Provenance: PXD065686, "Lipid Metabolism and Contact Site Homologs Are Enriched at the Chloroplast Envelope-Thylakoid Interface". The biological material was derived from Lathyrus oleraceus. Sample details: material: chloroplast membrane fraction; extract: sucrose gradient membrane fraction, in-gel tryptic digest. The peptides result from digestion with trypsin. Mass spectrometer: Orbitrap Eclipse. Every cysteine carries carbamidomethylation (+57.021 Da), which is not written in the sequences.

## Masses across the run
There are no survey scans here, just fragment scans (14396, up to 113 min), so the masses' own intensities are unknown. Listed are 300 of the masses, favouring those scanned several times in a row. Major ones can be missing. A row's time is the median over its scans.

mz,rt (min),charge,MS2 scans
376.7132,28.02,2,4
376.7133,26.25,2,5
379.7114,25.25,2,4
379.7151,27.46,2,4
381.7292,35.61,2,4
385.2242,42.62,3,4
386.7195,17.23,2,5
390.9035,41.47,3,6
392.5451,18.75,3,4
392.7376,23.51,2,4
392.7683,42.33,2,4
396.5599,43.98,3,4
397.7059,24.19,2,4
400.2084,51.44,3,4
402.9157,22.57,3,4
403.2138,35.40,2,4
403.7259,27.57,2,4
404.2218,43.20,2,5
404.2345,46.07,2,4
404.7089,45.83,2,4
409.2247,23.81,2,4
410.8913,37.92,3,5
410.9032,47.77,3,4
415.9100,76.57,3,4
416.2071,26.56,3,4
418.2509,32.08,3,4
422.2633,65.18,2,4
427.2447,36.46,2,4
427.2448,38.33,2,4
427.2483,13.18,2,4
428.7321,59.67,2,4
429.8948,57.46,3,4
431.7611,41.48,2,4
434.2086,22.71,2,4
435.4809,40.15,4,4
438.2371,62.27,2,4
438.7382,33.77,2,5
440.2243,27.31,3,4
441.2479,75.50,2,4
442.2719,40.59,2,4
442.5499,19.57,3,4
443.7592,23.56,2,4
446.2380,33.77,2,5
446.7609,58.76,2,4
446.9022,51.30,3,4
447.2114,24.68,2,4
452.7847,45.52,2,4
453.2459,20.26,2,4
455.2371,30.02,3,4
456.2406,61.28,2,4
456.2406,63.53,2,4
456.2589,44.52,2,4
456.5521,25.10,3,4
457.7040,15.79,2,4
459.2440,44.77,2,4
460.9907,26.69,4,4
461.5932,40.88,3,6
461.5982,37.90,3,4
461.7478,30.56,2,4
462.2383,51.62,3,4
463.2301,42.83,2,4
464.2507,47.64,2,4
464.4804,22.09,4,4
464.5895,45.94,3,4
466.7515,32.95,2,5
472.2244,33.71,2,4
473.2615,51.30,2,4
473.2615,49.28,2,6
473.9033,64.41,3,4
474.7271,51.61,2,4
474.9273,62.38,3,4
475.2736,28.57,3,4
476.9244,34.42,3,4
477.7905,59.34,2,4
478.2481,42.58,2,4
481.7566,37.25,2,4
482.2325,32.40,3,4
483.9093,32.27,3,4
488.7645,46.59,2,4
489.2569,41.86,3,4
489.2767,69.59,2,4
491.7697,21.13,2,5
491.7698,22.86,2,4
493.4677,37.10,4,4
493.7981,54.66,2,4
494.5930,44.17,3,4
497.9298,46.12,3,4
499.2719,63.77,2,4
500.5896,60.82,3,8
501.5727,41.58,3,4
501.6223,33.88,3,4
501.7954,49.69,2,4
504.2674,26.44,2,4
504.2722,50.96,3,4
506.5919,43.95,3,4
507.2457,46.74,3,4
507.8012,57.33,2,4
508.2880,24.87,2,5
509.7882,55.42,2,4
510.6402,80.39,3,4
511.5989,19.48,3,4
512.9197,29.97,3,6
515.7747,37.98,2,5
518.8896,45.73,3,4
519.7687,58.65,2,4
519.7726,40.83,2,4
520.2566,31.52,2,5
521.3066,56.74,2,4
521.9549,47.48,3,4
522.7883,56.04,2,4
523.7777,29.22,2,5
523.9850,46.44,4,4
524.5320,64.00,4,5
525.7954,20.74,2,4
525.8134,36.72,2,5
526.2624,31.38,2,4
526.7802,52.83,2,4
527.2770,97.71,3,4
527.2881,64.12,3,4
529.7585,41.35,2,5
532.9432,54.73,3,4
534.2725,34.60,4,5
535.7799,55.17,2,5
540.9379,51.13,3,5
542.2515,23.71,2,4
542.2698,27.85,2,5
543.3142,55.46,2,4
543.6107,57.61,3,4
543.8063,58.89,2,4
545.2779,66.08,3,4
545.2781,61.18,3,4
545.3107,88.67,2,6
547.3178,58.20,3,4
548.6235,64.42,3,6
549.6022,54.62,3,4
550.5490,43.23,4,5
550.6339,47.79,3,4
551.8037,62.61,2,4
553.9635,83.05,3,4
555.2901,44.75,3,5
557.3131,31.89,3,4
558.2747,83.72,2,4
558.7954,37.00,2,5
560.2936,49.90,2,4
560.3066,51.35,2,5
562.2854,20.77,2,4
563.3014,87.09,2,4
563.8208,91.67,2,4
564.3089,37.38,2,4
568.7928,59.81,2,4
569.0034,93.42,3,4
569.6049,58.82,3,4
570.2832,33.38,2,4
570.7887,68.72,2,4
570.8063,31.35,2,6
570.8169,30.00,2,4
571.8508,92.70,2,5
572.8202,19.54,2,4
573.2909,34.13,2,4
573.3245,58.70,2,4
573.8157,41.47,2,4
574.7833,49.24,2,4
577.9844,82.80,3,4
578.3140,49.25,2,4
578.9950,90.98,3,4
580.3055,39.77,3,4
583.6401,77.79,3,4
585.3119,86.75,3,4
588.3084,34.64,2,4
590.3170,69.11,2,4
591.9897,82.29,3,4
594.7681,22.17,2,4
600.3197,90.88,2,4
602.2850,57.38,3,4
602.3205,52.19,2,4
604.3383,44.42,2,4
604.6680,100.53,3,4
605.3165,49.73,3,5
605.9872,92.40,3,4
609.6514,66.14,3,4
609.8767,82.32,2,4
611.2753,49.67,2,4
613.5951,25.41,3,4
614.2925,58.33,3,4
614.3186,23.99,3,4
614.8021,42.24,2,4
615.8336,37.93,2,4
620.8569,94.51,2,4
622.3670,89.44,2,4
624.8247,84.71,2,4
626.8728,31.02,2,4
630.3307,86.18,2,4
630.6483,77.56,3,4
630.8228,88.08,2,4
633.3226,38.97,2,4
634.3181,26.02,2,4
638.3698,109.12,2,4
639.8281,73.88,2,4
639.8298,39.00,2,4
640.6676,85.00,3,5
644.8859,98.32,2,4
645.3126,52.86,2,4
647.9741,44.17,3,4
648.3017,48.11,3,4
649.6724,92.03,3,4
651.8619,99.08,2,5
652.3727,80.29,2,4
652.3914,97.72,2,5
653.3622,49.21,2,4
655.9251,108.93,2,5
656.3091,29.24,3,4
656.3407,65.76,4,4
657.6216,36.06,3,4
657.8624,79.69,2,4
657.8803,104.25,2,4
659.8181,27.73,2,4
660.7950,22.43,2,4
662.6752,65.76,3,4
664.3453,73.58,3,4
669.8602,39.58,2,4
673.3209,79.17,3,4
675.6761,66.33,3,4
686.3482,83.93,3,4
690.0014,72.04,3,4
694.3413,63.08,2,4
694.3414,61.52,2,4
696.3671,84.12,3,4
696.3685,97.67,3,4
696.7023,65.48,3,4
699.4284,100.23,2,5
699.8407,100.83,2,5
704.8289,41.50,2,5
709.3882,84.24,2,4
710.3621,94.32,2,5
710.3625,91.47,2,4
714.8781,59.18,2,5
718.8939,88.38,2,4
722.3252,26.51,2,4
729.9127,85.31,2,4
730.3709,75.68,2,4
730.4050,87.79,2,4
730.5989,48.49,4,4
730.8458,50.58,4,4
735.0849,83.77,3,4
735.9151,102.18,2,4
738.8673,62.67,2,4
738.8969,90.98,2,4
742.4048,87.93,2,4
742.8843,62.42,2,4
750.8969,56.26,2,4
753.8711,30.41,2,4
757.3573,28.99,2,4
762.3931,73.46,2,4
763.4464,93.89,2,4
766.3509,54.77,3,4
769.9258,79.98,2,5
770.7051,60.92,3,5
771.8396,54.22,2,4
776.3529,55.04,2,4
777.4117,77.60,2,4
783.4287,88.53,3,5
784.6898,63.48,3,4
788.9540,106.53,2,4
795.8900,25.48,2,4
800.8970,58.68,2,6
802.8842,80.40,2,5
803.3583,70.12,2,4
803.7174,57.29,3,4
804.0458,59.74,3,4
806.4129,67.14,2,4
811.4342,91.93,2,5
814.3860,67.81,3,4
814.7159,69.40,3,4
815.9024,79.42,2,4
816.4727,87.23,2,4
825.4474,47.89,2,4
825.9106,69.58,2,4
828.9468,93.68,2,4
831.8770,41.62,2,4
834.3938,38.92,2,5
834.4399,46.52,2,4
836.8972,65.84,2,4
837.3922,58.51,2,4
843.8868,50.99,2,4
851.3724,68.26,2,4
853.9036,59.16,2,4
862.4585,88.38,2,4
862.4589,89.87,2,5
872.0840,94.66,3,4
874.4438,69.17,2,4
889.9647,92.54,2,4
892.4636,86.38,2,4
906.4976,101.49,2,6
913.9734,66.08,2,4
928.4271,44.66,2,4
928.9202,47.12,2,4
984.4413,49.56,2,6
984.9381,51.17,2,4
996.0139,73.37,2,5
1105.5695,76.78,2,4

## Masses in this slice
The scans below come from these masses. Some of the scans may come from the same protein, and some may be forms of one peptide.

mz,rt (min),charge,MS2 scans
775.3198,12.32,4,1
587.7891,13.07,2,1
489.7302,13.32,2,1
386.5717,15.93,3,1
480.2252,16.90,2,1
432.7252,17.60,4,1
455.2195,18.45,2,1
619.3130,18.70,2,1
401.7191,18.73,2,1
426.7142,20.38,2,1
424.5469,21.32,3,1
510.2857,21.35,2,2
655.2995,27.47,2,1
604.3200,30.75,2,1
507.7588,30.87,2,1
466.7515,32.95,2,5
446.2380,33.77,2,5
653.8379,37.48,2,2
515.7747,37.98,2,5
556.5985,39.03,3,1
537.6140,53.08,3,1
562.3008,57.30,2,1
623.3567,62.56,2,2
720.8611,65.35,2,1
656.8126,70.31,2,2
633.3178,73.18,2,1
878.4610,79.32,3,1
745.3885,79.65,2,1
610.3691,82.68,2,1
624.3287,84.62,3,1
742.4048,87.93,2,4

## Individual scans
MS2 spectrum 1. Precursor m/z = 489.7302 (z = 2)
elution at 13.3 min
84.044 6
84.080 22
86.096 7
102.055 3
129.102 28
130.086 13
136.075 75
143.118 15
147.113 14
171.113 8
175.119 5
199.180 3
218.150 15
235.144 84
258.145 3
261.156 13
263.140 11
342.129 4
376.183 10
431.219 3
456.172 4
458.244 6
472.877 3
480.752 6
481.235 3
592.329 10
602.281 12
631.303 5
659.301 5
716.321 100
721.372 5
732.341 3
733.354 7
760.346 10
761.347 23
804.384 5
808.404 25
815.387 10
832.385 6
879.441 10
Annotated peaks:
  84.044 imm E-H2O
  84.080 imm K-NH3
  102.055 imm E
  129.102 y(1)-H2O
  130.086 y(1)-NH3
  136.075 imm Y
  147.113 y(1)
  235.144 a(2)
  261.156 y(3)
  263.140 b(2)
  342.129 int(PED)
  376.183 y(4)
  456.172 int(PEDGG)
  602.281 y(6)
  659.301 y(7)
  716.321 y(8)
  815.387 y(9)
Suggested sequence: YVGGPEDGGK (0.99)
Source protein: phosphoglycolate phosphatase (KIW84_033377, A0A9D5B3P2)

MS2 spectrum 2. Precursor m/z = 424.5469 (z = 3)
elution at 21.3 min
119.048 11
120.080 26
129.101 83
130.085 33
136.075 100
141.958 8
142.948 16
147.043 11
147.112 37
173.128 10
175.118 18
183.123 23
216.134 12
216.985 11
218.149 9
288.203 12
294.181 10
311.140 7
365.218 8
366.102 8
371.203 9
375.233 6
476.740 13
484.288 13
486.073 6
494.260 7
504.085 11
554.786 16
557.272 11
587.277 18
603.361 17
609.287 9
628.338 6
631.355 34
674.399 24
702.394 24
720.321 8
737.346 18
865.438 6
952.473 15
Annotated peaks:
  120.080 imm F
  129.101 y(1)-H2O
  130.085 y(1)-NH3
  136.075 imm Y
  147.112 y(1)
  216.134 int(SK)
  294.181 y(2)
  365.218 y(3)
  476.740 y(8)++
  494.260 y(4)
  554.786 y(10)++
  609.287 y(5)
  720.321 y(6)-NH3
  737.346 y(6)
  865.438 y(7)
  952.473 y(8)
Suggested sequence: YGVSKQDEAFK (0.99)
Source protein: Protein TIC110, chloroplastic (TIC110, O24303)

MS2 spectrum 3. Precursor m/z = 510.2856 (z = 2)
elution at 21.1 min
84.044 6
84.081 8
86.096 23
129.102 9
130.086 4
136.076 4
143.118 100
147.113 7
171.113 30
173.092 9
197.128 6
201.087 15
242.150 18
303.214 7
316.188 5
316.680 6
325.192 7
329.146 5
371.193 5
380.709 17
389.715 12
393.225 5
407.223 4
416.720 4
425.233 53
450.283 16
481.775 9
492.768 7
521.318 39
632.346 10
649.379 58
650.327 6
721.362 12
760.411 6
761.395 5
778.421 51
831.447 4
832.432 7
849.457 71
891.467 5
Annotated peaks:
  84.044 imm E-H2O
  84.081 imm K-NH3
  86.096 imm L/I
  129.102 y(1)-H2O
  130.086 y(1)-NH3
  143.118 a(2)
  147.113 y(1)
  171.113 b(2)
  173.092 int(AE-CO)
  201.087 int(AE)
  242.150 b(3)
  303.214 y(2)
  316.680 y(5)-NH3++
  325.192 y(5)++
  329.146 int(AEQ)
  371.193 b(4)
  380.709 y(6)-H2O++
  389.715 y(6)++
  416.720 y(7)-NH3++
  425.233 y(7)++
  450.283 y(3)
  481.775 y(8)++
  521.318 y(4)
  632.346 y(5)-NH3
  649.379 y(5)
  760.411 y(6)-H2O
  761.395 y(6)-NH3
  778.421 y(6)
  831.447 y(7)-H2O
  832.432 y(7)-NH3
  849.457 y(7)
Suggested sequence: GLAEQAFRK (0.99)
Source protein: Protein TIC110, chloroplastic (TIC110, O24303)

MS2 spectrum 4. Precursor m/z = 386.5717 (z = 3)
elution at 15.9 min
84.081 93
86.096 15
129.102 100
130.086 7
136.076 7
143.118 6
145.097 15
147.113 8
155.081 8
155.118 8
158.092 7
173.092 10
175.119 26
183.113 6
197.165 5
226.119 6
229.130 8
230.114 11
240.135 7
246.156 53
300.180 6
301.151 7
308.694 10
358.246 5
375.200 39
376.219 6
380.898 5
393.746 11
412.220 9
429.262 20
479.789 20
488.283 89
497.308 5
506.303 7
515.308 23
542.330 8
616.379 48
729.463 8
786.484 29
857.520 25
Annotated peaks:
  84.081 imm K-NH3
  86.096 imm L/I
  145.097 int(AT-CO)
  155.081 int(AT-H2O)
  158.092 y(1)-NH3
  173.092 int(AT)
  175.119 y(1)
  183.113 b(2)-NH3
  229.130 y(2)-NH3
  230.114 int(TAG)
  246.156 y(2)
  300.180 y(5)-NH3++
  301.151 int(ATAG)
  308.694 y(5)++
  375.200 y(3)
  380.898 precursor-NH3+++
  393.746 y(7)++
  412.220 b(5)-NH3
  429.262 y(8)++
  479.789 y(9)++
  488.283 y(4)
  506.303 y(10)-H2O++
  515.308 y(10)++
  542.330 b(6)
  616.379 y(5)
  729.463 y(6)
  786.484 y(7)
  857.520 y(8)
Suggested sequence: KATAGLKLEAR (0.99)
Source protein: Photosystem I reaction center subunit psaK, chloroplastic (KIW84_061056, A0A9D5A3M0)

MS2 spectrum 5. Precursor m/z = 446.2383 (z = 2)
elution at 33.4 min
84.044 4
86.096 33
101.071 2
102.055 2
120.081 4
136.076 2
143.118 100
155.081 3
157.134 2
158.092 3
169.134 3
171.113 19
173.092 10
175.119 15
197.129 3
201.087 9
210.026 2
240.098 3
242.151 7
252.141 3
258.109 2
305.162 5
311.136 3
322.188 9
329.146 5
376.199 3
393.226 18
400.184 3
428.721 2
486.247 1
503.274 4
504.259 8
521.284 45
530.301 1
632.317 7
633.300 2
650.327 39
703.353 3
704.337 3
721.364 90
Compared with scan 3, the neutral mass is about 128.09 Da lighter. Recurring here: scan 3's b(2) and b(3). Moved by the same mass: that scan's y(2) to 175.119 (y(1) here), y(3) to 322.188 (y(2) here), y(4) to 393.226 (y(3) here), y(5) to 521.284 (y(4) here), y(6) to 650.327 (y(5) here).
Annotated peaks:
  84.044 imm E-H2O
  86.096 imm L/I
  101.071 imm Q
  102.055 imm E
  120.081 imm F
  143.118 a(2)
  158.092 y(1)-NH3
  171.113 b(2)
  173.092 int(AE-CO)
  175.119 y(1)
  201.087 int(AE)
  240.098 int(EQ-H2O)
  242.151 b(3)
  258.109 int(EQ)
  305.162 y(2)-NH3
  311.136 int(AEQ-H2O)
  322.188 y(2)
  329.146 int(AEQ)
  376.199 y(3)-NH3
  393.226 y(3)
  400.184 int(AEQA)
  503.274 y(4)-H2O
  504.259 y(4)-NH3
  521.284 y(4)
  632.317 y(5)-H2O
  633.300 y(5)-NH3
  650.327 y(5)
  703.353 y(6)-H2O
  704.337 y(6)-NH3
  721.364 y(6)
Suggested sequence: GLAEQAFR (0.99)
Source protein: Protein TIC110, chloroplastic (TIC110, O24303)

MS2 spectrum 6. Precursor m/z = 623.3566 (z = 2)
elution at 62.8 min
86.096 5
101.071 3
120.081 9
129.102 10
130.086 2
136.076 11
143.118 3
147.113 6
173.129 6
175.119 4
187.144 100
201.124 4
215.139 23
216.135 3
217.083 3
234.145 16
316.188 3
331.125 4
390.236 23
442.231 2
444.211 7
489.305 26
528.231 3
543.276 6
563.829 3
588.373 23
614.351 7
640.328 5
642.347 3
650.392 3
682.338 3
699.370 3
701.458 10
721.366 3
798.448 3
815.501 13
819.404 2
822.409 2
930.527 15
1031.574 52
Annotated peaks:
  86.096 imm L/I
  129.102 y(1)-H2O
  130.086 y(1)-NH3
  147.113 y(1)
  187.144 a(2)
  215.139 b(2)
  216.135 y(2)-H2O
  217.083 int(TD)
  234.145 y(2)
  316.188 b(3)
  331.125 int(TDN)
  390.236 y(4)
  442.231 int(DNLV)
  444.211 int(LTDN)
  489.305 y(5)
  528.231 b(5)-NH3
  563.829 y(11)-H2O++
  588.373 y(6)
  614.351 precursor-H2O++
  640.328 b(6)-H2O
  701.458 y(7)
  815.501 y(8)
  930.527 y(9)
  1031.574 y(10)
Suggested sequence: TLTDNLVVGVSK (0.99)
Source protein: Large ribosomal subunit protein uL6c (KIW84_012907, A0A9D5GXB0)

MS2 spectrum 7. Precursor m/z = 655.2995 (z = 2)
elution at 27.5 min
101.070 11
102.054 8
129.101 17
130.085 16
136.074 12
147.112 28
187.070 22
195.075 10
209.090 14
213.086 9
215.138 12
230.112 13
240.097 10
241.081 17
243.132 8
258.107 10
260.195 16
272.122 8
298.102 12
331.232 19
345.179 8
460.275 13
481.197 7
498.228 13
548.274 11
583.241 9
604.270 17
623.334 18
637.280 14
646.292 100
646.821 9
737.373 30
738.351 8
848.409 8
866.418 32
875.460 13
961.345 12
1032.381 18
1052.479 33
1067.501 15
Annotated peaks:
  101.070 a(1)
  102.054 imm E
  129.101 y(1)-H2O
  130.085 y(1)-NH3
  136.074 imm Y
  147.112 y(1)
  187.070 int(EG)
  230.112 a(2)
  240.097 b(2)-H2O
  241.081 b(2)-NH3
  258.107 b(2)
  260.195 y(2)
  298.102 b(3)-NH3
  331.232 y(3)
  460.275 y(4)
  498.228 y(8)++
  623.334 y(5)
  646.292 precursor-H2O++
  737.373 y(6)
  848.409 y(7)-H2O
  866.418 y(7)
  961.345 b(8)-H2O
  1032.381 b(9)-H2O
  1052.479 y(9)
Suggested sequence: QEGEENYEALK (0.99)
Source protein: Transmembrane protein (KIW84_034580, A0A9D5B4J9)

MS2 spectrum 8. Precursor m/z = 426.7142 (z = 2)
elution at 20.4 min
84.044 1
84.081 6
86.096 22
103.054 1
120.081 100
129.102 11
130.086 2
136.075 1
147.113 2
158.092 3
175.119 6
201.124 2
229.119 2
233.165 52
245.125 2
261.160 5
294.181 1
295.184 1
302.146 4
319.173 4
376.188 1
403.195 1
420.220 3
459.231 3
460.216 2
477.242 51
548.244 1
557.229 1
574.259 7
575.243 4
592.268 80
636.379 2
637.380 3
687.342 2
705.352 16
Annotated peaks:
  86.096 imm L/I
  120.081 imm F
  158.092 y(1)-NH3
  175.119 y(1)
  201.124 int(LD-CO)
  229.119 int(LD)
  233.165 a(2)
  245.125 y(2)-NH3
  261.160 b(2)
  302.146 y(3)-NH3
  319.173 y(3)
  376.188 b(3)
  403.195 y(4)-NH3
  420.220 y(4)
  459.231 y(5)-H2O
  460.216 y(5)-NH3
  477.242 y(5)
  574.259 y(6)-H2O
  575.243 y(6)-NH3
  592.268 y(6)
  687.342 y(7)-H2O
  705.352 y(7)
Suggested sequence: FLDGTGSR (0.99)
Source protein: Protein root UVB sensitive 2 (KIW84_032055, A0A9D5B1Q2)

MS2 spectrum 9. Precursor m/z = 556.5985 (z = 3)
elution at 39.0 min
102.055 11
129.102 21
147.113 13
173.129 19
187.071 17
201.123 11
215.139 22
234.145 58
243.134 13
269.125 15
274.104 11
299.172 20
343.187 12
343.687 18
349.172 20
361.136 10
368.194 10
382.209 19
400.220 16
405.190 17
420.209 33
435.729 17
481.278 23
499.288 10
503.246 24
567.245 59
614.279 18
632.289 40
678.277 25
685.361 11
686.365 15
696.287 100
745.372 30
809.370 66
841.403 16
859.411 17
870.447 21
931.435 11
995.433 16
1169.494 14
Annotated peaks:
  102.055 imm E
  129.102 y(1)-H2O
  147.113 y(1)
  173.129 int(TV-CO)
  187.071 int(GE)
  201.123 int(TV)
  215.139 int(EL-CO)
  234.145 y(2)
  243.134 int(EL)
  274.104 int(SGE)
  299.172 b(3)
  349.172 y(3)
  361.136 int(SSGE)
  382.209 b(4)-H2O
  400.220 b(4)
  405.190 y(7)++
  420.209 y(4)
  481.278 b(5)-H2O
  499.288 b(5)
  503.246 y(5)-CH4SO
  567.245 y(5)
  632.289 y(6)-CH4SO
  678.277 y(6)-H2O
  696.287 y(6)
  745.372 y(7)-CH4SO
  809.370 y(7)
  841.403 b(9)-H2O
  859.411 b(9)
  931.435 y(9)-CH4SO
  995.433 y(9)
  1169.494 y(11)
Suggested sequence: LGQTVSSGELEM(ox)ADSK (0.99)
Source protein: Protein TIC110, chloroplastic (TIC110, O24303)

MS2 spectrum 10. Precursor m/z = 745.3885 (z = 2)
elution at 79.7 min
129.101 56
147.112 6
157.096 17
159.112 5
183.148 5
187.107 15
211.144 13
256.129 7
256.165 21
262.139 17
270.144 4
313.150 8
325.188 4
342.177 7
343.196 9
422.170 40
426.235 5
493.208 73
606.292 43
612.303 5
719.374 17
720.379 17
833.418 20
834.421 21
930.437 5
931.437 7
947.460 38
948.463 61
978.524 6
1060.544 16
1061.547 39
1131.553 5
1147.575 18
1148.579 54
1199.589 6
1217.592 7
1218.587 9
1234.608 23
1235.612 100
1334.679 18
Annotated peaks:
  129.101 a(2)
  147.112 y(1)
  157.096 b(2)
  159.112 int(VS-CO)
  187.107 int(VS)
  256.165 b(3)
  262.139 y(2)
  325.188 b(4)-H2O
  342.177 int(LNN)
  343.196 b(4)
  422.170 y(3)
  493.208 y(4)
  606.292 y(5)
  719.374 y(6)
  833.418 y(7)
  834.421 y(7) isotope
  930.437 y(8)-NH3
  947.460 y(8)
  1060.544 y(9)
  1147.575 y(10)
  1217.592 y(11)-NH3
  1218.587 y(11)-NH3 isotope
  1234.608 y(11)
Suggested sequence: GVVSSLNNLLACDK (0.99)
Source protein: a variant or close relative of Protein TIC110, chloroplastic (TIC110, O24303)

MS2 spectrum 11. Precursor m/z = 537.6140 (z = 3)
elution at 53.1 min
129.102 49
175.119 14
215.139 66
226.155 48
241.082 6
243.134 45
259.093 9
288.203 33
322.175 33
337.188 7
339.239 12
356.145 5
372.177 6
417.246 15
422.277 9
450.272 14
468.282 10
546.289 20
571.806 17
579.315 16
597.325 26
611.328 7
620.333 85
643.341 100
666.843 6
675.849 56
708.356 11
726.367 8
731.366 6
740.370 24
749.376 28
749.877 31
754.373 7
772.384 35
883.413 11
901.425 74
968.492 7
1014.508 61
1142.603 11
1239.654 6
Annotated peaks:
  175.119 y(1)
  215.139 a(2)
  226.155 int(PK)
  241.082 int(EE-H2O)
  243.134 b(2)
  259.093 int(EE)
  288.203 y(2)
  322.175 y(5)++
  339.239 int(PKI)
  356.145 int(EEP)
  372.177 b(3)
  417.246 y(3)
  468.282 int(EPKI)
  546.289 y(4)
  571.806 y(9)++
  579.315 b(5)-H2O
  597.325 b(5)
  611.328 y(10)-H2O++
  620.333 y(10)++
  643.341 y(5)
  675.849 y(11)-H2O++
  740.370 y(12)-H2O++
  749.376 y(12)++
  749.877 y(12)++ isotope
  754.373 y(6)-H2O
  772.384 y(6)
  883.413 y(7)-H2O
  901.425 y(7)
  968.492 b(8)
  1014.508 y(8)
  1142.603 y(9)
  1239.654 y(10)
Suggested sequence: IEEPKIEEPEEIR (0.99)
Source protein: Protein TIC110, chloroplastic (TIC110, O24303)

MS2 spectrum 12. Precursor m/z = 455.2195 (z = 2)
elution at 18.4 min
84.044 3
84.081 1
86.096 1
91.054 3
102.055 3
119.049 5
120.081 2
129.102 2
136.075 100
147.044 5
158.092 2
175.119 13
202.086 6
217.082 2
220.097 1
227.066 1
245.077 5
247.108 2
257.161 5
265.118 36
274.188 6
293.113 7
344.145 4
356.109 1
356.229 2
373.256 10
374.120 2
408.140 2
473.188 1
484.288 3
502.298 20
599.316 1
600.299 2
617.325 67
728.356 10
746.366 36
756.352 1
Annotated peaks:
  84.044 imm E-H2O
  102.055 imm E
  136.075 imm Y
  158.092 y(1)-NH3
  175.119 y(1)
  217.082 int(ED-CO)
  227.066 int(ED-H2O)
  245.077 int(ED)
  257.161 y(2)-NH3
  265.118 a(2)
  274.188 y(2)
  293.113 b(2)
  344.145 int(DEV)
  356.109 int(EDE-H2O)
  356.229 y(3)-NH3
  373.256 y(3)
  374.120 int(EDE)
  408.140 b(3)
  473.188 int(EDEV)
  484.288 y(4)-H2O
  502.298 y(4)
  599.316 y(5)-H2O
  600.299 y(5)-NH3
  617.325 y(5)
  728.356 y(6)-H2O
  746.366 y(6)
Suggested sequence: YEDEVVR (0.99)
Source protein: Large ribosomal subunit protein uL6c (KIW84_012907, A0A9D5GXB0)

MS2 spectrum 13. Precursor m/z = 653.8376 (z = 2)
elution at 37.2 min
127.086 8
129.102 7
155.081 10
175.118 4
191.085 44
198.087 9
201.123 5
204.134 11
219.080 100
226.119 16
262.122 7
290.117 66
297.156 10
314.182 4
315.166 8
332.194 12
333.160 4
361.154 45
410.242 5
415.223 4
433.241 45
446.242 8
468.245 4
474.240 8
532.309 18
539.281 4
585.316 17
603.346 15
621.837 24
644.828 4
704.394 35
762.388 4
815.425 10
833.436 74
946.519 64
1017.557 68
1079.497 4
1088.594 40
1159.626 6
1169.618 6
Annotated peaks:
  129.102 y(1)-H2O
  155.081 b(2)-CH4SO
  191.085 a(2)
  201.123 int(VT)
  204.134 y(2)
  219.080 b(2)
  226.119 b(3)-CH4SO
  262.122 a(3)
  290.117 b(3)
  297.156 b(4)-CH4SO
  314.182 y(3)-H2O
  315.166 y(3)-NH3
  332.194 y(3)
  333.160 a(4)
  361.154 b(4)
  410.242 b(5)-CH4SO
  433.241 y(4)
  446.242 a(5)
  474.240 b(5)
  532.309 y(5)
  539.281 b(6)-CH4SO
  603.346 y(6)
  621.837 precursor-CH4SO++
  644.828 precursor-H2O++
  704.394 y(7)
  815.425 y(8)-H2O
  833.436 y(8)
  946.519 y(9)
  1017.557 y(10)
  1088.594 y(11)
  1159.626 y(12)
Suggested sequence: M(ox)AAAIETAVTQGK (0.99)
Source protein: Protein TIC110, chloroplastic (TIC110, O24303)

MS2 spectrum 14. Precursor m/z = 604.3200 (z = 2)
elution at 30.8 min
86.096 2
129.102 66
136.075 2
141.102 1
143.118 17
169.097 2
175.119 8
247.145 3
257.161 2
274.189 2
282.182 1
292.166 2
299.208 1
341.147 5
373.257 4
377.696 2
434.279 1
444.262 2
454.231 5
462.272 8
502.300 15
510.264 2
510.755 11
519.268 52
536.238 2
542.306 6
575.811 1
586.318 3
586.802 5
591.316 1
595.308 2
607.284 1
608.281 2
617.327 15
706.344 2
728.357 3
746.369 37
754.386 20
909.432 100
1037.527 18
Compared with scan 12, this peptide measures about 298.20 Da heavier. Shared peaks include that scan's y(1), y(2), y(3), y(4), y(5) and y(6). Moved by the same mass: that scan's b(2) to 591.316 (b(5) here), b(3) to 706.344 (b(6) here).
Annotated peaks:
  86.096 imm L/I
  136.075 imm Y
  143.118 a(2)
  175.119 y(1)
  257.161 y(2)-NH3
  274.189 y(2)
  282.182 b(3)-NH3
  292.166 int(KY)
  299.208 b(3)
  373.257 y(3)
  434.279 a(4)
  444.262 b(4)-H2O
  462.272 b(4)
  502.300 y(4)
  510.264 y(8)-H2O++
  510.755 y(8)-NH3++
  519.268 y(8)++
  536.238 int(KYED)
  575.811 y(9)++
  591.316 b(5)
  617.327 y(5)
  706.344 b(6)
  728.357 y(6)-H2O
  746.369 y(6)
  909.432 y(7)
  1037.527 y(8)
Suggested sequence: GIKYEDEVVR (0.99)
Source protein: Large ribosomal subunit protein uL6c (KIW84_012907, A0A9D5GXB0)

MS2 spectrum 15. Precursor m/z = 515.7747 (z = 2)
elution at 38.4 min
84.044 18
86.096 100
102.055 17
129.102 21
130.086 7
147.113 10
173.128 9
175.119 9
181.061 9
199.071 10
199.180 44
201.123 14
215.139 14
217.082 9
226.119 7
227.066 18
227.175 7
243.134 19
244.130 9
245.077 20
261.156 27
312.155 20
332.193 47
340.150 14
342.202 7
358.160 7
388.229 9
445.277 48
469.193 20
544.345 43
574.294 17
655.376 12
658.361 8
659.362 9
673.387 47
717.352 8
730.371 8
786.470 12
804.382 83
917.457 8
Annotated peaks:
  84.044 imm E-H2O
  86.096 imm L/I
  102.055 a(1)
  129.102 y(1)-H2O
  130.086 y(1)-NH3
  147.113 y(1)
  215.139 int(IE-CO)
  217.082 a(2)
  227.066 b(2)-H2O
  243.134 int(IE)
  244.130 y(2)-NH3
  245.077 b(2)
  261.156 y(2)
  332.193 y(3)
  340.150 b(3)-H2O
  342.202 int(IEV)
  358.160 b(3)
  445.277 y(4)
  469.193 b(4)-H2O
  544.345 y(5)
  655.376 y(6)-H2O
  673.387 y(6)
  786.470 y(7)
Suggested sequence: EDIEVIANK (0.99)
Source protein: Protein TIC110, chloroplastic (TIC110, O24303)

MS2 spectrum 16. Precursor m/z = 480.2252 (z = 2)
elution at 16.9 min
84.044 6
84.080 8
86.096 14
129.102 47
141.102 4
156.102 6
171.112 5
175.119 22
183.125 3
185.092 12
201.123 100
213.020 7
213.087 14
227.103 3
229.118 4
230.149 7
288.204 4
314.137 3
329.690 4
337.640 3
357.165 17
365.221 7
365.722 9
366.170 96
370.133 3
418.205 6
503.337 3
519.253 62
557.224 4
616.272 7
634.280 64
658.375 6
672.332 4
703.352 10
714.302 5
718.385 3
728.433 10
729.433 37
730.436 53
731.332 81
Annotated peaks:
  84.044 imm Q-NH3
  86.096 imm L/I
  175.119 y(1)
  185.092 int(PD-CO)
  201.123 a(2)
  213.087 int(PD)
  229.118 b(2)
  314.137 int(PDT)
  357.165 y(6)-H2O++
  366.170 y(6)++
  418.205 y(3)
  519.253 y(4)
  557.224 int(PDTQD)
  616.272 y(5)-H2O
  634.280 y(5)
  714.302 y(6)-NH3
  731.332 y(6)
Suggested sequence: DIPDTQDR (0.99)
Source protein: Transmembrane protein (KIW84_034580, A0A9D5B4J9)

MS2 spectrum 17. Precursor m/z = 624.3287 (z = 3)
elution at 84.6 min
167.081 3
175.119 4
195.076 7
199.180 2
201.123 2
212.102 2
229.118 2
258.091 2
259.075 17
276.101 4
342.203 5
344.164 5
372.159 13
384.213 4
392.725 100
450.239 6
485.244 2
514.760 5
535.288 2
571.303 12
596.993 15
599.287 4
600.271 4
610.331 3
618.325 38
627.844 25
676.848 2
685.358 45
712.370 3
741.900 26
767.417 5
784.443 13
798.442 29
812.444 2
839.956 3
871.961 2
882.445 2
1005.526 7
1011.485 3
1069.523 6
Annotated peaks:
  175.119 y(1)
  201.123 int(LD-CO)
  212.102 b(2)-CH4SO
  229.118 int(LD)
  258.091 b(2)-H2O
  259.075 b(2)-NH3
  276.101 b(2)
  342.203 int(LLD)
  372.159 b(3)-NH3
  384.213 y(6)-NH3++
  392.725 y(6)++
  450.239 y(7)++
  485.244 b(4)-NH3
  514.760 y(8)++
  571.303 y(9)++
  599.287 b(5)-H2O
  600.271 b(5)-NH3
  610.331 int(PNEIR)
  618.325 precursor-H2O+++
  627.844 y(10)++
  676.848 y(11)-NH3++
  685.358 y(11)++
  712.370 b(6)-H2O
  741.900 y(12)++
  767.417 y(6)-NH3
  784.443 y(6)
  798.442 y(13)++
  839.956 y(14)-CH4SO++
  871.961 y(14)++
  882.445 y(7)-NH3
  1011.485 y(8)-NH3
  1069.523 b(9)-H2O
Suggested sequence: QM(ox)LLDLLEDPNEIRR (0.99)
Source protein: Magnesium transporter (KIW84_057140, A0A9D4X523)

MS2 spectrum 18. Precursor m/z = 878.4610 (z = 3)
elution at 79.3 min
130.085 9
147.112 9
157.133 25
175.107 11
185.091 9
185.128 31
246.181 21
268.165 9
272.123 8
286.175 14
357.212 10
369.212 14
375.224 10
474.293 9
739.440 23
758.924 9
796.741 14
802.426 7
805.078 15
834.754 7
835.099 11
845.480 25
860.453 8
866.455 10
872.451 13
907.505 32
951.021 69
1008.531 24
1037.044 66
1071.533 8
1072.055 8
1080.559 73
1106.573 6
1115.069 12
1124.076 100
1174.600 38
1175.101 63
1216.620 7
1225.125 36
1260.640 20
Annotated peaks:
  130.085 y(1)-NH3
  147.112 y(1)
  157.133 a(2)
  185.091 int(SP)
  185.128 b(2)
  246.181 y(2)
  268.165 b(3)-H2O
  272.123 int(SPS)
  286.175 b(3)
  357.212 y(3)-H2O
  369.212 b(4)-H2O
  375.224 y(3)
  474.293 y(4)
  758.924 y(13)++
  872.451 precursor-H2O+++
  907.505 y(16)++
  951.021 y(17)++
  1008.531 y(18)++
  1037.044 y(19)++
  1071.533 b(21)-H2O++
  1072.055 y(20)-NH3++
  1115.069 y(21)-H2O++
  1124.076 y(21)++
  1174.600 y(22)++
  1175.101 y(22)++ isotope
  1216.620 y(23)-NH3++
  1225.125 y(23)++
  1260.640 y(24)++
Suggested sequence: IATTSSGDSPSLGIREPVYEVVEVK (0.99)
Source protein: Magnesium transporter (KIW84_057140, A0A9D4X523)

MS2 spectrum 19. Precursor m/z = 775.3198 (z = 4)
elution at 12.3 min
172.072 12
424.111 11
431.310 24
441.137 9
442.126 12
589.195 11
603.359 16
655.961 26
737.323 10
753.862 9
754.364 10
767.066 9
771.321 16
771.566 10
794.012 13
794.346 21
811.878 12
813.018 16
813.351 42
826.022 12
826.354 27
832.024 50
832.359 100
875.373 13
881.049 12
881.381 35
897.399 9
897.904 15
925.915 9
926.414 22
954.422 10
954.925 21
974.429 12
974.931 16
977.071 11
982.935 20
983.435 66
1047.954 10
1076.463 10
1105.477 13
Annotated peaks: none made
Suggested sequence: no peptide assigned

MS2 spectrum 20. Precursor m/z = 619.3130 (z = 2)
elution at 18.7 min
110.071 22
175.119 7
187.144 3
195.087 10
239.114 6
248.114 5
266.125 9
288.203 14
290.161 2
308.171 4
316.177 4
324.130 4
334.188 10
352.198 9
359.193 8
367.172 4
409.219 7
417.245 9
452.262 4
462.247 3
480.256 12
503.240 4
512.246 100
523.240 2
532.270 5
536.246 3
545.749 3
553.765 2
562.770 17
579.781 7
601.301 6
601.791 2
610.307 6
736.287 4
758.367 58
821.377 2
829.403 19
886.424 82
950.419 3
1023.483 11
Annotated peaks:
  110.071 imm H
  175.119 y(1)
  187.144 a(2)
  195.087 int(HG)
  239.114 int(TH)
  266.125 int(HGA)
  288.203 y(2)
  334.188 b(3)-H2O
  352.198 b(3)
  367.172 int(THGA)
  409.219 b(4)
  417.245 y(3)
  452.262 a(5)
  462.247 b(5)-H2O
  480.256 b(5)
  503.240 y(9)-H2O++
  512.246 y(9)++
  532.270 y(4)
  553.765 y(10)-H2O++
  562.770 y(10)++
  610.307 precursor-H2O++
  758.367 y(6)
  821.377 b(8)
  829.403 y(7)
  886.424 y(8)
  950.419 b(9)
  1023.483 y(9)
Suggested sequence: LTHGAPEDEIR (0.99)
Source protein: Superoxide dismutase [Cu-Zn], chloroplastic (SODCP, P11964)

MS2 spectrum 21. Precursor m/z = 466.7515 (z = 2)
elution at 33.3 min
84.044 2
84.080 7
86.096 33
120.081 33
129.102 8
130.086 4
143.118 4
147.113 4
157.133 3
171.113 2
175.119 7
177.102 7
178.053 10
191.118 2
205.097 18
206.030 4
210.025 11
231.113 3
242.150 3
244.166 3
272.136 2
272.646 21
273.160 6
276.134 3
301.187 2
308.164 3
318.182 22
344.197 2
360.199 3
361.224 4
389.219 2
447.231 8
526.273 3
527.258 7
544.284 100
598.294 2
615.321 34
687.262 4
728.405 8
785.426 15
Annotated peaks:
  86.096 imm L/I
  120.081 imm F
  143.118 int(GL-CO)
  171.113 int(GL)
  175.119 y(1)
  177.102 a(2)
  205.097 b(2)
  242.150 int(GLA)
  272.136 y(2)-NH3
  272.646 y(5)++
  308.164 y(6)++
  318.182 b(3)
  360.199 y(3)
  361.224 a(4)
  389.219 b(4)
  447.231 y(4)
  526.273 y(5)-H2O
  527.258 y(5)-NH3
  544.284 y(5)
  598.294 y(6)-NH3
  615.321 y(6)
  728.405 y(7)
  785.426 y(8)
Suggested sequence: FGLAPSANR (0.99)
Source protein: Photosystem I reaction center subunit psaK, chloroplastic (KIW84_061056, A0A9D5A3M0)

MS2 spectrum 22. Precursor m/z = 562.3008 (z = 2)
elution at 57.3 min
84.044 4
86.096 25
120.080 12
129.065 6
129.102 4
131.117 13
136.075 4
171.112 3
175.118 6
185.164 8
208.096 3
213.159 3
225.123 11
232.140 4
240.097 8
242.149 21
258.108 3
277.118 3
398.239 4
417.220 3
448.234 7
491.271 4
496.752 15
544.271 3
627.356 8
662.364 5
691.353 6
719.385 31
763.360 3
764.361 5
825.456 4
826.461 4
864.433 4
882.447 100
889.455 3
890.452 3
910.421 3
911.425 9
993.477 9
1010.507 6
Annotated peaks:
  84.044 imm Q-NH3
  86.096 imm L/I
  136.075 imm Y
  175.118 y(1)
  225.123 b(2)-NH3
  242.149 b(2)
  448.234 y(3)
  496.752 y(8)-H2O++
  662.364 y(5)
  719.385 y(6)
  864.433 y(7)-H2O
  882.447 y(7)
  993.477 y(8)-NH3
  1010.507 y(8)
Suggested sequence: IQYGTLCIR (0.95)
Source protein: phosphoglycolate phosphatase (KIW84_033377, A0A9D5B3P2)

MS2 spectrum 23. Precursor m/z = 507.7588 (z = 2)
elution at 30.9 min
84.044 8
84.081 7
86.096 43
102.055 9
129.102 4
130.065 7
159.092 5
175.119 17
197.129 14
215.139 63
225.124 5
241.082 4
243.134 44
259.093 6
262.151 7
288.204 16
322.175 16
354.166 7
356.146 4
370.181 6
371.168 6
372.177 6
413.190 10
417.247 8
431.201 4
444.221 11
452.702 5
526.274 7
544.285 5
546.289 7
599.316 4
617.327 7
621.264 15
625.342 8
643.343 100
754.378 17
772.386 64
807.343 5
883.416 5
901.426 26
Relative to scan 11, this peptide measures about 596.32 Da lighter. Shared peaks include that scan's y(1), y(2), y(3), y(4), y(5), y(5)++, y(6) and y(7).
Annotated peaks:
  84.044 imm E-H2O
  86.096 imm L/I
  102.055 imm E
  175.119 y(1)
  215.139 a(2)
  225.124 b(2)-H2O
  241.082 int(EE-H2O)
  243.134 b(2)
  259.093 int(EE)
  288.204 y(2)
  322.175 y(5)++
  354.166 b(3)-H2O
  356.146 int(EEP)
  372.177 b(3)
  417.247 y(3)
  546.289 y(4)
  643.343 y(5)
  754.378 y(6)-H2O
  772.386 y(6)
  883.416 y(7)-H2O
  901.426 y(7)
Suggested sequence: IEEPEEIR (0.99)
Source protein: Protein TIC110, chloroplastic (TIC110, O24303)

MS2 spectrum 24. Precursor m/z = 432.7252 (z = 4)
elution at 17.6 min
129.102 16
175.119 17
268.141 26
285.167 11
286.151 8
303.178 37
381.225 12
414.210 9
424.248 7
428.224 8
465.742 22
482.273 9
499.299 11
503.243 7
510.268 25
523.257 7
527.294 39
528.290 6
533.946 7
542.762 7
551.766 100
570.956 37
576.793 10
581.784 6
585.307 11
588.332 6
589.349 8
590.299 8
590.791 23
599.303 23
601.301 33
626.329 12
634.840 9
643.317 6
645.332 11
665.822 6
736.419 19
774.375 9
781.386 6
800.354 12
Annotated peaks:
  175.119 y(1)
  268.141 b(2)-NH3
  285.167 b(2)
  286.151 y(2)-NH3
  303.178 y(2)
  381.225 b(3)-NH3
  414.210 y(3)-H2O
  428.224 precursor-H2O++++
  465.742 y(8)++
  499.299 a(4)
  510.268 b(4)-NH3
  523.257 y(9)++
  527.294 b(4)
  533.946 y(14)+++
  542.762 y(10)-H2O++
  551.766 y(10)++
  590.299 b(11)-H2O++
  590.791 b(11)-NH3++
  599.303 b(11)++
  601.301 y(11)++
  645.332 y(6)
  665.822 y(12)++
  774.375 y(7)
  781.386 b(7)-NH3
Suggested sequence: QRLEVGDREGGVEQR (0.99)
Source protein: Protein TIC110, chloroplastic (TIC110, O24303)

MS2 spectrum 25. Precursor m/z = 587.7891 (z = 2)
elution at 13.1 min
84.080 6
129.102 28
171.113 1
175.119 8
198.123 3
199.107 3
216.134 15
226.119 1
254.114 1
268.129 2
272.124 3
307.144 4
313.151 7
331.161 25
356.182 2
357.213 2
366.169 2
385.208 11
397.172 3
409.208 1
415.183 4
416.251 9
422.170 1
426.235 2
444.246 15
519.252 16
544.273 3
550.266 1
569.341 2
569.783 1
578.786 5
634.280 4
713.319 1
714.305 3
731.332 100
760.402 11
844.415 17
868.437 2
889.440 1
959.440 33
Relative to scan 16, this peptide measures about 215.13 Da heavier. Shared peaks include that scan's y(1), y(4), y(5), y(6) and y(6)++. Moved by the same mass: that scan's b(2) to 444.246 (b(4) here).
Annotated peaks:
  84.080 imm K-NH3
  175.119 y(1)
  198.123 b(2)-H2O
  199.107 b(2)-NH3
  216.134 b(2)
  313.151 b(3)-H2O
  331.161 b(3)
  357.213 int(KDI)
  366.169 y(6)++
  416.251 a(4)
  426.235 b(4)-H2O
  444.246 b(4)
  519.252 y(4)
  544.273 y(9)++
  578.786 precursor-H2O++
  634.280 y(5)
  713.319 y(6)-H2O
  714.305 y(6)-NH3
  731.332 y(6)
  844.415 y(7)
  959.440 y(8)
Suggested sequence: SKDIPDTQDR (0.99)
Source protein: Transmembrane protein (KIW84_034580, A0A9D5B4J9)

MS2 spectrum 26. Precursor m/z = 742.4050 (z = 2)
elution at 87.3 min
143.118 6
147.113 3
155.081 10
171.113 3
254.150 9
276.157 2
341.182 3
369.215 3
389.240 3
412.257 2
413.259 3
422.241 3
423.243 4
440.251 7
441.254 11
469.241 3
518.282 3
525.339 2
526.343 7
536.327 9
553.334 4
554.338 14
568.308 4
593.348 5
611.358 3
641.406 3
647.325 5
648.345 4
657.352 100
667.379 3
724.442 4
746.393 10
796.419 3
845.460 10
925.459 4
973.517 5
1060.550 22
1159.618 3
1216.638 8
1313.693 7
Annotated peaks:
  143.118 a(2)
  147.113 y(1)
  155.081 int(PG)
  171.113 b(2)
  254.150 int(VPG)
  276.157 y(2)
  341.182 int(PGVS)
  389.240 y(3)
  469.241 int(PGVSQ)
  518.282 y(4)
  568.308 int(PGVSQV)
  647.325 y(5)
  648.345 y(12)-H2O++
  657.352 y(12)++
  746.393 y(6)
  845.460 y(7)
  973.517 y(8)
  1060.550 y(9)
  1159.618 y(10)
  1216.638 y(11)
  1313.693 y(12)
Suggested sequence: AVPGVSQVVEEIEK (0.99)
Source protein: Protein TIC110, chloroplastic (TIC110, O24303)

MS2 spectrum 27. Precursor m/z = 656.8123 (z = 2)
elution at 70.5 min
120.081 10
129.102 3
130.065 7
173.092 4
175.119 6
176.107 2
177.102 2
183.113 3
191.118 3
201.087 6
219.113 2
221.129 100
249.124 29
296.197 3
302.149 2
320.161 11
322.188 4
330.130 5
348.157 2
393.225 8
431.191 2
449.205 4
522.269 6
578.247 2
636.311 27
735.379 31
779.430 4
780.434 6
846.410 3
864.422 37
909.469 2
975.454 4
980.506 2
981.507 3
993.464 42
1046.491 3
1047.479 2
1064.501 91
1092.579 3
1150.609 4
Annotated peaks:
  120.081 imm F
  173.092 int(AE-CO)
  175.119 y(1)
  191.118 int(FA-CO)
  201.087 int(AE)
  219.113 int(FA)
  221.129 a(2)
  249.124 b(2)
  302.149 b(3)-H2O
  320.161 b(3)
  322.188 y(2)
  330.130 int(AEE)
  348.157 int(FAE)
  393.225 y(3)
  431.191 b(4)-H2O
  449.205 b(4)
  522.269 y(4)
  578.247 b(5)
  636.311 y(5)
  735.379 y(6)
  846.410 y(7)-H2O
  864.422 y(7)
  975.454 y(8)-H2O
  993.464 y(8)
  1046.491 y(9)-H2O
  1047.479 y(9)-NH3
  1064.501 y(9)
Suggested sequence: TFAEEVNEAFR (0.99)
Source protein: Glyceraldehyde-3-phosphate dehydrogenase A, chloroplastic (GAPA, P12858)

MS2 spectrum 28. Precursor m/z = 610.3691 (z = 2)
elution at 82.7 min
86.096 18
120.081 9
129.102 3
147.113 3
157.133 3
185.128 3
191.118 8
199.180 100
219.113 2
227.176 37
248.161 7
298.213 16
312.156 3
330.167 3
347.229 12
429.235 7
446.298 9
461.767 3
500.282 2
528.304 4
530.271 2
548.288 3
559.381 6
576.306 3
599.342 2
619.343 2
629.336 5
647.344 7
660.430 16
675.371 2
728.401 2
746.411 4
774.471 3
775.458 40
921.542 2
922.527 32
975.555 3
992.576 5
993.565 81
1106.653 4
Annotated peaks:
  86.096 imm L/I
  120.081 imm F
  129.102 y(1)-H2O
  147.113 y(1)
  157.133 int(IA-CO)
  185.128 int(IA)
  191.118 int(AF-CO)
  199.180 a(2)
  219.113 int(AF)
  227.176 b(2)
  248.161 y(2)
  298.213 b(3)
  312.156 int(N(deam)TL-H2O)
  330.167 int(N(deam)TL)
  347.229 y(3)
  429.235 int(N(deam)TLV)
  446.298 y(4)
  461.767 y(8)++
  559.381 y(5)
  660.430 y(6)
  775.458 y(7)
  922.527 y(8)
  975.555 y(9)-H2O
  993.565 y(9)
  1106.653 y(10)
Suggested sequence: LIAFN(deam)TLVVTK (0.99)
Source protein: Protein TIC110, chloroplastic (TIC110, O24303)

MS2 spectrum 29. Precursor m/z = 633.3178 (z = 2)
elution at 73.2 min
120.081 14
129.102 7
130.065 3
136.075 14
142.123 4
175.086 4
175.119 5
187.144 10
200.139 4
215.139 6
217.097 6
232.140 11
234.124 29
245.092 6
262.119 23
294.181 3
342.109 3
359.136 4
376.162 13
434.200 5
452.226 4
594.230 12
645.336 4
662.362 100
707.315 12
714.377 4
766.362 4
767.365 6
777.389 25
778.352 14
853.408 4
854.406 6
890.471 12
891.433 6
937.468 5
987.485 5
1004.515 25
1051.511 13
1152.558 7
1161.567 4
Annotated peaks:
  120.081 imm F
  136.075 imm Y
  175.119 y(1)
  234.124 a(2)
  245.092 b(2)-NH3
  262.119 b(2)
  359.136 b(3)-NH3
  376.162 b(3)
  452.226 y(3)
  645.336 y(5)-NH3
  662.362 y(5)
  777.389 y(6)
  890.471 y(7)
  987.485 y(8)-NH3
  1004.515 y(8)
Suggested sequence: NFNIN(deam)PLYNR (0.99)
Source protein: indole-3-pyruvate monooxygenase (KIW84_031067, A0A9D5AZU3)

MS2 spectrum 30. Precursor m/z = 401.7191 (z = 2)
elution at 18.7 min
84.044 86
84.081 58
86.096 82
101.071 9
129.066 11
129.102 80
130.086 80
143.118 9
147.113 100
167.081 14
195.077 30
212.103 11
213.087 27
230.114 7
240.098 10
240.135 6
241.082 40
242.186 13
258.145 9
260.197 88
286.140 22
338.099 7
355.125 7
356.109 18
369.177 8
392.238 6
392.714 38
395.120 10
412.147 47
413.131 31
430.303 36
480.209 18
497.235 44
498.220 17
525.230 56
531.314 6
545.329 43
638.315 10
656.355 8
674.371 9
Annotated peaks:
  84.044 imm E-H2O
  84.081 imm K-NH3
  86.096 imm L/I
  101.071 a(1)
  129.102 y(1)-H2O
  130.086 y(1)-NH3
  147.113 y(1)
  230.114 a(2)
  240.098 b(2)-H2O
  241.082 b(2)-NH3
  242.186 y(2)-H2O
  260.197 y(2)
  286.140 int(DGI)
  355.125 b(3)-H2O
  356.109 b(3)-NH3
  392.714 precursor-H2O++
  412.147 b(4)-H2O
  413.131 b(4)-NH3
  430.303 y(4)
  525.230 b(5)-H2O
  545.329 y(5)
  638.315 b(6)-H2O
  656.355 y(6)-H2O
  674.371 y(6)
Suggested sequence: QEDGILK (0.99)
Source protein: Large ribosomal subunit protein uL6c (KIW84_012907, A0A9D5GXB0)

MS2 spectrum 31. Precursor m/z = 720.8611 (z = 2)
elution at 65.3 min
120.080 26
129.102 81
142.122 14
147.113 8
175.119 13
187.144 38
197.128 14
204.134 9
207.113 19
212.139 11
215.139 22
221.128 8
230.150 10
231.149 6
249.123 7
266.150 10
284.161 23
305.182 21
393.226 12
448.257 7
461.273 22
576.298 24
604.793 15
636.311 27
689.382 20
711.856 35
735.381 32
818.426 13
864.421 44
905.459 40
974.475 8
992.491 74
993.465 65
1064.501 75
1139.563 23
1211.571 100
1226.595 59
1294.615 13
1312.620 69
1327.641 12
Compared with scan 27, the neutral mass is about 128.10 Da heavier. Recurring here: scan 27's y(1), y(3), y(5), y(6), y(7), y(8) and y(9). Moved by the same mass: scan 27's b(3) to 448.257 (b(4) here).
Annotated peaks:
  120.080 imm F
  175.119 y(1)
  212.139 b(2)-H2O
  221.128 int(TF-CO)
  230.150 b(2)
  249.123 int(TF)
  393.226 y(3)
  448.257 b(4)
  636.311 y(5)
  711.856 precursor-H2O++
  735.381 y(6)
  864.421 y(7)
  993.465 y(8)
  1064.501 y(9)
  1211.571 y(10)
  1294.615 y(11)-H2O
  1312.620 y(11)
Suggested sequence: KTFAEEVNEAFR (0.99)
Source protein: Glyceraldehyde-3-phosphate dehydrogenase A, chloroplastic (GAPA, P12858)

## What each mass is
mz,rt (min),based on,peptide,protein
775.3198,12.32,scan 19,unknown,-
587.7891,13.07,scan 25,SKDIPDTQDR,Transmembrane protein (A0A9D5B4J9)
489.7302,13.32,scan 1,YVGGPEDGGK,phosphoglycolate phosphatase (A0A9D5B3P2)
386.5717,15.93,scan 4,KATAGLKLEAR,"Photosystem I reaction center subunit psaK, chloroplastic (A0A9D5A3M0)"
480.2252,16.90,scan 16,DIPDTQDR,Transmembrane protein (A0A9D5B4J9)
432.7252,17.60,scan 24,QRLEVGDREGGVEQR,TIC110
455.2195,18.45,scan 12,YEDEVVR,Large ribosomal subunit protein uL6c (A0A9D5GXB0)
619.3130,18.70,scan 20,LTHGAPEDEIR,SODCP
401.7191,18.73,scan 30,QEDGILK,Large ribosomal subunit protein uL6c (A0A9D5GXB0)
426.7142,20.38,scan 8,FLDGTGSR,Protein root UVB sensitive 2 (A0A9D5B1Q2)
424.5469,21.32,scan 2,YGVSKQDEAFK,TIC110
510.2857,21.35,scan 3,GLAEQAFRK,TIC110
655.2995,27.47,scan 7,QEGEENYEALK,Transmembrane protein (A0A9D5B4J9)
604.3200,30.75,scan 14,GIKYEDEVVR,Large ribosomal subunit protein uL6c (A0A9D5GXB0)
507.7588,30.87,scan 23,IEEPEEIR,TIC110
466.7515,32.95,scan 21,FGLAPSANR,"Photosystem I reaction center subunit psaK, chloroplastic (A0A9D5A3M0)"
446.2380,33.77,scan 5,GLAEQAFR,TIC110
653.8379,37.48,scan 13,M(ox)AAAIETAVTQGK,TIC110
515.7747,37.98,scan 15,EDIEVIANK,TIC110
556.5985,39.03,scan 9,LGQTVSSGELEM(ox)ADSK,TIC110
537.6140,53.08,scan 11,IEEPKIEEPEEIR,TIC110
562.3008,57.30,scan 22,IQYGTLCIR,phosphoglycolate phosphatase (A0A9D5B3P2)
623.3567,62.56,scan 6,TLTDNLVVGVSK,Large ribosomal subunit protein uL6c (A0A9D5GXB0)
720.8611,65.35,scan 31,KTFAEEVNEAFR,GAPA
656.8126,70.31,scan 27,TFAEEVNEAFR,GAPA
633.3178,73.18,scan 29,NFNIN(deam)PLYNR,indole-3-pyruvate monooxygenase (A0A9D5AZU3)
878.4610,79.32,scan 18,IATTSSGDSPSLGIREPVYEVVEVK,Magnesium transporter (A0A9D4X523)
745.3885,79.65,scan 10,GVVSSLNNLLACDK,a variant or close relative of TIC110
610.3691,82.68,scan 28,LIAFN(deam)TLVVTK,TIC110
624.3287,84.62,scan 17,QM(ox)LLDLLEDPNEIRR,Magnesium transporter (A0A9D4X523)
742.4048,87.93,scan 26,AVPGVSQVVEEIEK,TIC110

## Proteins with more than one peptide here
- Scans 1 and 22: 2 peptides of phosphoglycolate phosphatase (KIW84_033377, A0A9D5B3P2). These scans cover residues 188-197 and 229-237 of its 365 residues.
- Scans 2, 3, 5, 9, 10, 11, 13, 15, 23, 24, 26 and 28: 12 peptides of Protein TIC110, chloroplastic (TIC110, O24303) or of its close relatives.
- Scans 4 and 21: 2 peptides of Photosystem I reaction center subunit psaK, chloroplastic (KIW84_061056, A0A9D5A3M0). These scans cover residues 70-89 of its 130 residues.
- Scans 6, 12, 14 and 30: 4 peptides of Large ribosomal subunit protein uL6c (KIW84_012907, A0A9D5GXB0). These scans cover residues 112-118, 137-148 and 228-237 of its 247 residues.
- Scans 7, 16 and 25: 3 peptides of Transmembrane protein (KIW84_034580, A0A9D5B4J9). These scans cover residues 62-82 of its 372 residues.
- Scans 17 and 18: 2 peptides of Magnesium transporter (KIW84_057140, A0A9D4X523). These scans cover residues 106-130 and 294-308 of its 453 residues.
- Scans 27 and 31: 2 peptides of Glyceraldehyde-3-phosphate dehydrogenase A, chloroplastic (GAPA, P12858). These scans cover residues 321-332 of its 405 residues.